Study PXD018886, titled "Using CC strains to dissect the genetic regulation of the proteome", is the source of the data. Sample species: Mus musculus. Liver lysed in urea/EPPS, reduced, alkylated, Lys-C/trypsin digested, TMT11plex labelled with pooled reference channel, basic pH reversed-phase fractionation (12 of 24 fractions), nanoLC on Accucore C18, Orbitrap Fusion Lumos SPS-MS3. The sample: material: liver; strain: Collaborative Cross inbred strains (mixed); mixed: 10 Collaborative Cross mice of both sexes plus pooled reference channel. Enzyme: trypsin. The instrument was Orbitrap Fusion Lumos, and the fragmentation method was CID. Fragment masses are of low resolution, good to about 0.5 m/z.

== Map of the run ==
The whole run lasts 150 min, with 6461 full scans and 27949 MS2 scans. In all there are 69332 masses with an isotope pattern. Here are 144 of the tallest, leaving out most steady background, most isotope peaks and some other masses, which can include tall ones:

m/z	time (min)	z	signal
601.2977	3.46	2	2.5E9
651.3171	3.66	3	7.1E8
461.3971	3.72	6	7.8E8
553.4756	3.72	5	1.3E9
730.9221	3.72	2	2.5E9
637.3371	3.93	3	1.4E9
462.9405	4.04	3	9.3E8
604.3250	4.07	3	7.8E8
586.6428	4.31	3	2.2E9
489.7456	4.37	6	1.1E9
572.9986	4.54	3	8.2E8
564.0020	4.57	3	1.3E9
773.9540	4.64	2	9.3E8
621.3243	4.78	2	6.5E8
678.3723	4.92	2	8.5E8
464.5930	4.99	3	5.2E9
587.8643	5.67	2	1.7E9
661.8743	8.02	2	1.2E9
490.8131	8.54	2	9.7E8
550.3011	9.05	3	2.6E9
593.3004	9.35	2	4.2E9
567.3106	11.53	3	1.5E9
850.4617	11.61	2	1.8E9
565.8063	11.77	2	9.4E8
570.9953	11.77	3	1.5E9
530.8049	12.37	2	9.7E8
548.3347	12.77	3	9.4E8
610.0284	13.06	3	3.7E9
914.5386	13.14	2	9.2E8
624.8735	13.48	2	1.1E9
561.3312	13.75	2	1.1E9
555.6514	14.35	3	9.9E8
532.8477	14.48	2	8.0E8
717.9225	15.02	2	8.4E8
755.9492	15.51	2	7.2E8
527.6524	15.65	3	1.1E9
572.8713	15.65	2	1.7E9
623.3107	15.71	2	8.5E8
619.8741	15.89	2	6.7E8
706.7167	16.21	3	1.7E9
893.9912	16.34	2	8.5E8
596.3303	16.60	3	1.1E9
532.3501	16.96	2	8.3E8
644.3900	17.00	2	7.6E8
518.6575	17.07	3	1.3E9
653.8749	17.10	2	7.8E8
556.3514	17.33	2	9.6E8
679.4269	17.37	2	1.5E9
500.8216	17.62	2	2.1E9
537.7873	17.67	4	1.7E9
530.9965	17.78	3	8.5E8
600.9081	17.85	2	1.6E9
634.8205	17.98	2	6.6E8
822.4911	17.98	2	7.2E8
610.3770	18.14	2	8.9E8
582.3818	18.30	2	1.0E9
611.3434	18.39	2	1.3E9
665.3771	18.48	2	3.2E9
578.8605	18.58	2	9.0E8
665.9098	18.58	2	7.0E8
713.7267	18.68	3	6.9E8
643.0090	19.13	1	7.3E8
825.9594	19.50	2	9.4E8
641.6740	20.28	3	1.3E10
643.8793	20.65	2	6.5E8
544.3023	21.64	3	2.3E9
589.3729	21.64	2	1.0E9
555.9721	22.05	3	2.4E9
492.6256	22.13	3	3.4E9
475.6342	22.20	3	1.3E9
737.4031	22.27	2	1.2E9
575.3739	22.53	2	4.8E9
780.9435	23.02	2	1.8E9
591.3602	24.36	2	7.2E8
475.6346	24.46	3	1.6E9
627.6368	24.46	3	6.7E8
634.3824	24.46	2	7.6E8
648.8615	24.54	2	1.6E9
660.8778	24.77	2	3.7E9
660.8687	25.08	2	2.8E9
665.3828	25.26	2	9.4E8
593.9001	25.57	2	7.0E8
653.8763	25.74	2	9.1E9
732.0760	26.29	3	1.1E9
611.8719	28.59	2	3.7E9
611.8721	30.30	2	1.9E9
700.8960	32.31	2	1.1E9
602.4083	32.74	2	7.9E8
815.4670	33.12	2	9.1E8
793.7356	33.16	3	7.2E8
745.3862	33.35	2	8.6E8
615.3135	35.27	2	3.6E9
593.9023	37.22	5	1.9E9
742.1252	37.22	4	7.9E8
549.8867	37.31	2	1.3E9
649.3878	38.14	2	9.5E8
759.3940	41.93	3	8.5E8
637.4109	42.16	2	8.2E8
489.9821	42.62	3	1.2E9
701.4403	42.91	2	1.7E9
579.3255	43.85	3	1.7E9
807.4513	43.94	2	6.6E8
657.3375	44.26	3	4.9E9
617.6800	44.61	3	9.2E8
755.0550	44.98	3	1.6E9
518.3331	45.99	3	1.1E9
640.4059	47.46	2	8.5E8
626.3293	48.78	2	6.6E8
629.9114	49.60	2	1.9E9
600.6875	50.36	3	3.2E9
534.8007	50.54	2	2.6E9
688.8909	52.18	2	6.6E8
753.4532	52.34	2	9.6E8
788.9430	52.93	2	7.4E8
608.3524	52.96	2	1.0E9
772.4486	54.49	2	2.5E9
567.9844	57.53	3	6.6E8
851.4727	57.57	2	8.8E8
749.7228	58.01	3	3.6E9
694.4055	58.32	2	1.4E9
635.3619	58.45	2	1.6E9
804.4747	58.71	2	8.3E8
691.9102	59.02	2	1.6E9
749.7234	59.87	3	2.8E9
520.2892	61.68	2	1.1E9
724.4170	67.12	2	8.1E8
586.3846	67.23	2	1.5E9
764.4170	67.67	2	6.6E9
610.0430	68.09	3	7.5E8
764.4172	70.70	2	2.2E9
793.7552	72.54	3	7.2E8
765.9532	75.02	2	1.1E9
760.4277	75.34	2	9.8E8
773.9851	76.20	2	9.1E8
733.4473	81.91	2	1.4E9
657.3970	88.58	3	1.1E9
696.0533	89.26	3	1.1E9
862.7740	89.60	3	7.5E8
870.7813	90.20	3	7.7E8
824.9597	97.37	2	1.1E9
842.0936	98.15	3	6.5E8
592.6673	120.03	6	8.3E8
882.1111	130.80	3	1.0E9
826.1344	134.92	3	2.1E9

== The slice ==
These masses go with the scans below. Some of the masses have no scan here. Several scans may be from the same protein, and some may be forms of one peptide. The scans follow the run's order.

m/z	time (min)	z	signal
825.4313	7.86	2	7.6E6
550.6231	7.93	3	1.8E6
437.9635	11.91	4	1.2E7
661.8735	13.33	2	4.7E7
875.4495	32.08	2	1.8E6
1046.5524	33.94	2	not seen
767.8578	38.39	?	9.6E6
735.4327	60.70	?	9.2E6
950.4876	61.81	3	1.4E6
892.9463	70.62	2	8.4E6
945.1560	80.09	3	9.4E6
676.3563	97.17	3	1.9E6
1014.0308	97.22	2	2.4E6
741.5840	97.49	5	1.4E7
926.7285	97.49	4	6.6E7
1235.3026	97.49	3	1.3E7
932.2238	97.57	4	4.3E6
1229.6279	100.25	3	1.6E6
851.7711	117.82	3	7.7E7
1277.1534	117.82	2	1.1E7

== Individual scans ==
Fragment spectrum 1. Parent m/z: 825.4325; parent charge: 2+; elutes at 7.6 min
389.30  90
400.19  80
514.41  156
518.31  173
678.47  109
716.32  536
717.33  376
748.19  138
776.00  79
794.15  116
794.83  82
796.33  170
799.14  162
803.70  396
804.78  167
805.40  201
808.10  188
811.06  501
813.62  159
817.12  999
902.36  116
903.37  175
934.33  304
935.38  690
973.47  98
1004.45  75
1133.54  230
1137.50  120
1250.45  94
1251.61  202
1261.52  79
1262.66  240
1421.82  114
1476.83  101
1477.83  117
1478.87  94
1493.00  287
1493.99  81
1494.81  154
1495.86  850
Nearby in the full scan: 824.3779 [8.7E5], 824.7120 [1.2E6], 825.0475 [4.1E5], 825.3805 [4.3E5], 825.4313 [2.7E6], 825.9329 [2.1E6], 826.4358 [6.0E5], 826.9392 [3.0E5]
Match: [TMT6plex]-GLNSDSVTEETLR
Probability correct: 99%
From: Carbamoyl-phosphate synthase [ammonia], mitochondrial (Cps1, Q8C196)
Fragment annotation: 389.30 y3+, 400.19 b2+, 514.41 b3+, 518.31 y4+, 716.32 b5+, 748.19 y6+, 902.36 b7+, 934.33 y8+, 1250.45 y11+, 1261.52 b10+

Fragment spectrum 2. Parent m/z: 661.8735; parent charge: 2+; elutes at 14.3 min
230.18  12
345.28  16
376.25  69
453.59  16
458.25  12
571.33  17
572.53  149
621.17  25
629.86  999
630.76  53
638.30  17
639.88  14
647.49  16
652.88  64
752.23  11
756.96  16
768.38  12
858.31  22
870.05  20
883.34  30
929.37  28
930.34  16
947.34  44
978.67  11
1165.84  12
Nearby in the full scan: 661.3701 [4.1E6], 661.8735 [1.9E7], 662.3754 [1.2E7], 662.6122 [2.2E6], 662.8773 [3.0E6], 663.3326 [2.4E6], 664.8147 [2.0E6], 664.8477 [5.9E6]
Match: [TMT6plex]-DILNM[Oxidation]DK[TMT6plex]
Probability correct: 85%
Next best: other - 15%
From: Carbamoyl-phosphate synthase [ammonia], mitochondrial (Cps1, Q8C196)
Fragment annotation: 376.25 y1+, 621.17 y3-NH3+, 638.30 y3+, 652.88 parent-H2O++, 929.37 b6-H2O+, 947.34 b6+

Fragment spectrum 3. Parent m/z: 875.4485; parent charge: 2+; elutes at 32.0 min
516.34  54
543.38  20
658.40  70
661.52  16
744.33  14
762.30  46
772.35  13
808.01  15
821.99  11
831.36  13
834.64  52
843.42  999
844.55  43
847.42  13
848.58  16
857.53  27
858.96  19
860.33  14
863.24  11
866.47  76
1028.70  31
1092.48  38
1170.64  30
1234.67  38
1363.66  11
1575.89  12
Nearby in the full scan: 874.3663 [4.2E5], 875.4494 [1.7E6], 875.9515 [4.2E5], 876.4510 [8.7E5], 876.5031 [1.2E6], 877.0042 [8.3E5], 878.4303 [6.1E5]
Match: [TMT6plex]-ALEN[Deamidated]NM[Oxidation]SLDEIVR
Probability correct: 98%
From: Carbamoyl-phosphate synthase [ammonia], mitochondrial (Cps1, Q8C196)
Fragment annotation: 516.34 y4+, 543.38 b3+, 658.40 b4+, 866.47 parent-H2O++, 1092.48 y9+, 1234.67 b9+, 1363.66 b10+, 1575.89 b12+

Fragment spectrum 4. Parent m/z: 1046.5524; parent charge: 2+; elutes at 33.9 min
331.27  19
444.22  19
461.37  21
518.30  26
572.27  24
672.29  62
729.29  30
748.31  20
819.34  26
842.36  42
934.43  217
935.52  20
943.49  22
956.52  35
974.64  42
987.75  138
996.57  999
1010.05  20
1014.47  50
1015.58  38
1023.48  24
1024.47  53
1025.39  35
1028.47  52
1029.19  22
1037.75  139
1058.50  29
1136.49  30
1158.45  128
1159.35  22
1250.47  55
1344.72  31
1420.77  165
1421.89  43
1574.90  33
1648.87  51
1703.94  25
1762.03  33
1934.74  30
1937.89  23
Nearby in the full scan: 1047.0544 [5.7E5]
Against scan 1, the neutral mass is about 442.24 Da heavier. The peaks in common include that scan's y4+, y6+, y8+ and y11+. Shifted by that mass: that scan's b2+ to 842.36 (b5+ here), b3+ to 956.52 (b6+ here), b5+ to 1158.45 (b8+ here), b7+ to 1344.72 (b10+ here), b10+ to 1703.94 (b13+ here).
Match: [TMT6plex]-TLK[Succinyl]GLNSDSVTEETLR
Probability correct: 90%
From: Carbamoyl-phosphate synthase [ammonia], mitochondrial (Cps1, Q8C196)
Fragment annotation: 331.27 b1+, 444.22 b2+, 518.30 y4+, 672.29 b3+, 729.29 b4+, 748.31 y6+, 842.36 b5+, 934.43 y8+, 935.52 y8+ iso1, 956.52 b6+, 1037.75 parent-H2O++, 1136.49 y10+, 1158.45 b8+, 1159.35 b8+ iso1, 1250.47 y11+, 1344.72 b10+, 1420.77 y13+, 1421.89 y13+ iso1, 1574.90 b12+, 1648.87 y14+, 1703.94 b13+, 1762.03 y15+

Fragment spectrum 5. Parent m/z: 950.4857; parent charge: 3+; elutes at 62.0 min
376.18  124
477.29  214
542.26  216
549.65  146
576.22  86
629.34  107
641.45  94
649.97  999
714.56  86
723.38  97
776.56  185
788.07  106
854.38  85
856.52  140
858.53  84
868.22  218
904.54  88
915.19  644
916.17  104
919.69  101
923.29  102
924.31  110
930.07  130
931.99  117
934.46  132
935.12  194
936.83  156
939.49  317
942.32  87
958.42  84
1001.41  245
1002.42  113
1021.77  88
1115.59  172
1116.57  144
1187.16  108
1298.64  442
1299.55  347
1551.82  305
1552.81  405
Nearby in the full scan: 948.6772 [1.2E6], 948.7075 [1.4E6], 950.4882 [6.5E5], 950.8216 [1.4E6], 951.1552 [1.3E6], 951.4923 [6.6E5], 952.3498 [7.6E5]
Match: unknown

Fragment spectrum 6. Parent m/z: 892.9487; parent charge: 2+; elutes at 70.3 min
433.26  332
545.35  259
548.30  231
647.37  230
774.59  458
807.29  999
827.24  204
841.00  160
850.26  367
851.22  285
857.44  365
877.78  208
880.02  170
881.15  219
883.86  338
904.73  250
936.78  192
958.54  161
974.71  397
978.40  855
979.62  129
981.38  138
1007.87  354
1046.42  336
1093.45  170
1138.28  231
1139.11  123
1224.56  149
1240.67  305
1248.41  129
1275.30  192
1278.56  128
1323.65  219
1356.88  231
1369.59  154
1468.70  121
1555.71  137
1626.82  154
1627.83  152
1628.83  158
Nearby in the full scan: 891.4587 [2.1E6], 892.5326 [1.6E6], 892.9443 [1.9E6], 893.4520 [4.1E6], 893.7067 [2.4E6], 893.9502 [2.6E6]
Match: [TMT6plex]-SVEFDWC[Carbamidomethyl]AVSSIR
Probability correct: 99%
From: Carbamoyl-phosphate synthase [ammonia], mitochondrial (Cps1, Q8C196)
Fragment annotation: 545.35 b3+, 807.29 b5+, 883.86 parent-H2O++, 978.40 y8+, 1093.45 y9+, 1224.56 b8+, 1240.67 y10+, 1323.65 b9+, 1369.59 y11+, 1468.70 y12+

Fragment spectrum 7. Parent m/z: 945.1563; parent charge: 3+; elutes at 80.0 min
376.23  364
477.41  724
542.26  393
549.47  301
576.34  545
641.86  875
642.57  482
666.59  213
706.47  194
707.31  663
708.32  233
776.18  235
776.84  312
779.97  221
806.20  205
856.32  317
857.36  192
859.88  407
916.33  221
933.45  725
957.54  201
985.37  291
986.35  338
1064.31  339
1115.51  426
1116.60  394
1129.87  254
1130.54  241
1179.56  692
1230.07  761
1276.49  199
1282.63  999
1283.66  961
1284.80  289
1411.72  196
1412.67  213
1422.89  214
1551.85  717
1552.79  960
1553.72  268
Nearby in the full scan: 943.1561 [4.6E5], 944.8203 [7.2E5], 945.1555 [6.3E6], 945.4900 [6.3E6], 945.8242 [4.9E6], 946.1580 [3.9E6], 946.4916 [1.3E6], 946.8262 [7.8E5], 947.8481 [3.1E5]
Match: [TMT6plex]-NVVSGK[Acetyl]TSAC[Carbamidomethyl]FEPSLDYMVTK[TMT6plex]
Probability correct: 90%
From: Carbamoyl-phosphate synthase [ammonia], mitochondrial (Cps1, Q8C196)
Fragment annotation: 376.23 y1+, 477.41 y2+, 542.26 b3+, 576.34 y3+, 641.86 y9++, 706.47 y10++, 707.31 y4+, 708.32 y4+ iso1, 776.84 b12++, 779.97 y11++, 856.32 b6+, 857.36 b6+ iso1, 859.88 y12++, 916.33 b15-H2O++ or b15-NH3++, 957.54 b7+, 985.37 y6+, 1064.31 b17++, 1115.51 b9+, 1129.87 b18++, 1179.56 b19++, 1230.07 b20++, 1282.63 y9+, 1283.66 y9+ iso1, 1411.72 y10+, 1412.67 y10+ iso1, 1551.85 b12+

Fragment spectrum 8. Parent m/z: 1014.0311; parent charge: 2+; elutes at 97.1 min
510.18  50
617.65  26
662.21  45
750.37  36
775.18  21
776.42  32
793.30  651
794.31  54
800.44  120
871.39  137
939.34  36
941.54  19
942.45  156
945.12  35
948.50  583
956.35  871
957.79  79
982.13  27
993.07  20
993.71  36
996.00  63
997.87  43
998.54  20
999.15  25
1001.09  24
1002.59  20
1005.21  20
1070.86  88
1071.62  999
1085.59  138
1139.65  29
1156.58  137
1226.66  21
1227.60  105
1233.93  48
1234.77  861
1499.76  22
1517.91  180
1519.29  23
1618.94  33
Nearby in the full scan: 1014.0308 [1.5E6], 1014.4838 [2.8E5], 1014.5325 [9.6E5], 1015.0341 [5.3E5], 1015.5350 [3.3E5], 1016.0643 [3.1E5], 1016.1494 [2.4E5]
Match: [TMT6plex]-QIDTLAAEYPSVTNYL
Probability correct: 90%
From: Carbamoyl-phosphate synthase [ammonia], mitochondrial (Cps1, Q8C196)
Fragment annotation: 510.18 y4+, 776.42 y7-NH3+, 793.30 y7+, 794.31 y7+ iso1, 800.44 b5+, 871.39 b6+, 939.34 y8-NH3+, 942.45 b7+, 956.35 y8+, 1071.62 b8+, 1085.59 y9+, 1139.65 y10-NH3+, 1156.58 y10+, 1227.60 y11+, 1234.77 b9+, 1499.76 b12-H2O+, 1517.91 b12+, 1618.94 b13+

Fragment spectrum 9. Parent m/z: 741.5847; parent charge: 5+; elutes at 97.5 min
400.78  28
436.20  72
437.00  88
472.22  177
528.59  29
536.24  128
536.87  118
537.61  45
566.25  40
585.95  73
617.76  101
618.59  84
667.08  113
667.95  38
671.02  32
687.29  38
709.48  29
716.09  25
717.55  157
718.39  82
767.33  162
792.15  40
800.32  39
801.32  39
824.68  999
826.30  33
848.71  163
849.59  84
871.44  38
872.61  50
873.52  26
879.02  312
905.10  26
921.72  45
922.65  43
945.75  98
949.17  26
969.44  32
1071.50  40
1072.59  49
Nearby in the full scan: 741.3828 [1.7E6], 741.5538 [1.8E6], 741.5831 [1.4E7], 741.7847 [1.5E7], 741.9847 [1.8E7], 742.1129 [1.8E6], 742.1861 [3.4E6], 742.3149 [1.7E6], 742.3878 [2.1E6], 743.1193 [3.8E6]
Against scan 8, this peptide measures about 1676.84 Da heavier. Shared peaks include scan 8's b5+, b6+ and b8+.
Match: [TMT6plex]-QIDTLAAEYPSVTNYLYVTYNGQEHDIK[TMT6plex]
Probability correct: 99%
From: Carbamoyl-phosphate synthase [ammonia], mitochondrial (Cps1, Q8C196)
Fragment annotation: 472.22 y2-NH3+ or b7++, 667.08 y9++, 687.29 b4+, 717.55 y10++, 767.33 y11++, 800.32 b5+, 848.71 y12++, 871.44 b6+, 905.10 y13++, 1071.50 b8+

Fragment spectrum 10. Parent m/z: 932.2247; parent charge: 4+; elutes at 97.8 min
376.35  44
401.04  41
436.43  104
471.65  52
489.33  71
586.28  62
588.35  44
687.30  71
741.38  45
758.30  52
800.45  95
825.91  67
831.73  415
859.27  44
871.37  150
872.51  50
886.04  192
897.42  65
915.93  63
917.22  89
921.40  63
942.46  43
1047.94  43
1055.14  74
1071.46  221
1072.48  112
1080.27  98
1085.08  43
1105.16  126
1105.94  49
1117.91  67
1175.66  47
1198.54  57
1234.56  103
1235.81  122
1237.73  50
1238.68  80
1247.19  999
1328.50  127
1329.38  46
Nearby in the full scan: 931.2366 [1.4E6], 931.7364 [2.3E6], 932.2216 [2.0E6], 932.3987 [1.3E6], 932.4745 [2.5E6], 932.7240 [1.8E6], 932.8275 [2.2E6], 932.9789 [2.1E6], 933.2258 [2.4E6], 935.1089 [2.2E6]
Against scan 9, this peptide measures about 21.98 Da heavier. The peaks in common include that scan's b4+, b5+, b6+ and b8+. Moved by the same mass, divided by the ion's charge: that scan's y12++ to 859.27, y13++ to 915.93.
Match: [TMT6plex]-QIDTLAAEYPSVTNYLYVTYNGQEHDIK[TMT6plex] with a sodium ion in place of a proton (+21.982 Da); the site is not settled
Probability correct: 90%
From: Carbamoyl-phosphate synthase [ammonia], mitochondrial (Cps1, Q8C196)
Fragment annotation: 376.35 y1+, 436.43 b6++, 489.33 y2+, 687.30 b4+, 741.38 y4+, 800.45 b5+, 831.73 y19+++, 859.27 y12++, 871.37 b6+, 872.51 b6+ iso1, 886.04 y20+++, 915.93 y13++, 942.46 b7+, 1071.46 b8+, 1072.48 b8+ iso1, 1105.16 y16++, 1198.54 y18++, 1234.56 b9+, 1237.73 y19-H2O++, 1328.50 y20++

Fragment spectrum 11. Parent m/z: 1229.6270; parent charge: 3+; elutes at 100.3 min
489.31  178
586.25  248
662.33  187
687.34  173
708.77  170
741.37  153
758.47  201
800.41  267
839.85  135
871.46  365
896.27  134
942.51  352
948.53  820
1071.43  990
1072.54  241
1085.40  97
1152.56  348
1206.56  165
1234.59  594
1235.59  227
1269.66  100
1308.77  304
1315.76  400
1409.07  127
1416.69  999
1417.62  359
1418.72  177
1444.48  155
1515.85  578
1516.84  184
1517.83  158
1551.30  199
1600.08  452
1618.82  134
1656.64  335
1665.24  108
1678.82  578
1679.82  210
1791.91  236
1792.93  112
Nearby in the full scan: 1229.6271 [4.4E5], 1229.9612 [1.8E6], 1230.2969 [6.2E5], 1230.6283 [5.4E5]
Relative to scan 9, the neutral mass is about 17.03 Da lighter. Shared peaks include that scan's b4+, b5+, b6+ and b8+. Shifted by that mass, divided by the ion's charge: that scan's y10++ to 708.77, y11++ to 758.47, y12++ to 839.85.
Match: [TMT6plex]-QIDTLAAEYPSVTNYLYVTYN[Ammonia-loss]GQEHDIK[TMT6plex]
Probability correct: 65%
Next best: other - 35%
From: Carbamoyl-phosphate synthase [ammonia], mitochondrial (Cps1, Q8C196), if the peptide is right
Fragment annotation: 489.31 y2+, 586.25 b3+, 687.34 b4+, 708.77 y10++, 741.37 y4+, 758.47 y11++, 800.41 b5+, 839.85 y12++, 871.46 b6+, 942.51 b7+, 948.53 b15++, 1071.43 b8+, 1072.54 b8+ iso1, 1085.40 y16++, 1152.56 y8+, 1206.56 a9+, 1234.59 b9+, 1235.59 b9+ iso1, 1308.77 y20++, 1315.76 y9+, 1409.07 b23++ or y22++, 1416.69 y10+, 1417.62 y10+ iso1, 1444.48 y23++, 1515.85 y11+, 1516.84 y11+ iso1, 1551.30 y25++, 1600.08 b26++, 1618.82 b13+, 1656.64 b27++, 1665.24 y27++, 1678.82 y12+, 1679.82 y12+ iso1, 1791.91 y13+, 1792.93 y13+ iso1

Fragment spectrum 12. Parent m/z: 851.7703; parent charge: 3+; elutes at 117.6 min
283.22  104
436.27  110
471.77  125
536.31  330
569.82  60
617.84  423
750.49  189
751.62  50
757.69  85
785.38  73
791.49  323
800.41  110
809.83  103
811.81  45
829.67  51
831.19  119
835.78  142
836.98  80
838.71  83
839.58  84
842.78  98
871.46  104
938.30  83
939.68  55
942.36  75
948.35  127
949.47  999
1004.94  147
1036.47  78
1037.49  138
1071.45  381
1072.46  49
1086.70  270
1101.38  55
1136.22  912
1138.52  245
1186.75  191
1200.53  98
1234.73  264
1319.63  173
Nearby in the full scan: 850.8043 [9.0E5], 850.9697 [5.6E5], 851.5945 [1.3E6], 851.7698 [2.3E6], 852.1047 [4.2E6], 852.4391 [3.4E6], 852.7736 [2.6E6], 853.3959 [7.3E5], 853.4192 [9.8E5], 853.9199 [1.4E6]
Relative to scan 8, the neutral mass is about 526.24 Da heavier. Recurring here: that scan's b5+, b6+, b7+, b8+ and b9+. Moved by the same mass: scan 8's y4+ to 1036.47 (y8+ here), y7+ to 1319.63 (y11+ here).
Match: [TMT6plex]-QIDTLAAEYPSVTNYLYVTY
Probability correct: 90%
From: Carbamoyl-phosphate synthase [ammonia], mitochondrial (Cps1, Q8C196)
Fragment annotation: 283.22 y2+, 436.27 b6++, 471.77 b7++, 536.31 b8++, 617.84 b9++, 750.49 b12-H2O++, 800.41 b5+, 809.83 b13++, 871.46 b6+, 939.68 b15-H2O++, 942.36 b7+, 948.35 b15++, 1004.94 b16++, 1036.47 y8+, 1071.45 b8+, 1072.46 b8+ iso1, 1086.70 b17++, 1136.22 b18++, 1186.75 b19++, 1234.73 b9+, 1319.63 y11+

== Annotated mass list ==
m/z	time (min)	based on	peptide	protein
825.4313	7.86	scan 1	[TMT6plex]-GLNSDSVTEETLR	Cps1
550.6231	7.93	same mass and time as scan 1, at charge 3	[TMT6plex]-GLNSDSVTEETLR	Cps1
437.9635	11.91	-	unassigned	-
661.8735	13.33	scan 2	[TMT6plex]-DILNM[Oxidation]DK[TMT6plex]	Cps1
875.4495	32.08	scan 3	[TMT6plex]-ALEN[Deamidated]NM[Oxidation]SLDEIVR	Cps1
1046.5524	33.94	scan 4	[TMT6plex]-TLK[Succinyl]GLNSDSVTEETLR	Cps1
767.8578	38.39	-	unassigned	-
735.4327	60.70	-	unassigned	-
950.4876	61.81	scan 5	unassigned	-
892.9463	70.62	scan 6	[TMT6plex]-SVEFDWC[Carbamidomethyl]AVSSIR	Cps1
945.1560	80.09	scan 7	[TMT6plex]-NVVSGK[Acetyl]TSAC[Carbamidomethyl]FEPSLDYMVTK[TMT6plex]	Cps1
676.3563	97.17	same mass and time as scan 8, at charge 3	[TMT6plex]-QIDTLAAEYPSVTNYL	Cps1
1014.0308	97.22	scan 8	[TMT6plex]-QIDTLAAEYPSVTNYL	Cps1
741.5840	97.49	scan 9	[TMT6plex]-QIDTLAAEYPSVTNYLYVTYNGQEHDIK[TMT6plex]	Cps1
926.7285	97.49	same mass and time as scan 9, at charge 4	[TMT6plex]-QIDTLAAEYPSVTNYLYVTYNGQEHDIK[TMT6plex]	Cps1
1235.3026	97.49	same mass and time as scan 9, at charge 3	[TMT6plex]-QIDTLAAEYPSVTNYLYVTYNGQEHDIK[TMT6plex]	Cps1
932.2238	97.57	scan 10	[TMT6plex]-QIDTLAAEYPSVTNYLYVTYNGQEHDIK[TMT6plex] plus a sodium ion in place of a proton (+21.982 Da), site not determined	Cps1
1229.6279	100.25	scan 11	[TMT6plex]-QIDTLAAEYPSVTNYLYVTYN[Ammonia-loss]GQEHDIK[TMT6plex] (uncertain)	Cps1, if the peptide is right
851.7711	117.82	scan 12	[TMT6plex]-QIDTLAAEYPSVTNYLYVTY	Cps1
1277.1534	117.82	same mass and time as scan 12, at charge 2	[TMT6plex]-QIDTLAAEYPSVTNYLYVTY	Cps1

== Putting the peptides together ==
- Scans 1, 2, 3, 4, 6, 7, 8, 9, 10 and 12: 9 peptides of Carbamoyl-phosphate synthase [ammonia], mitochondrial (Cps1, Q8C196). These scans cover residues 752-772, 857-869, 883-905, 943-970 and 989-1001 of its 1500 residues. Scan 11 may belong here too.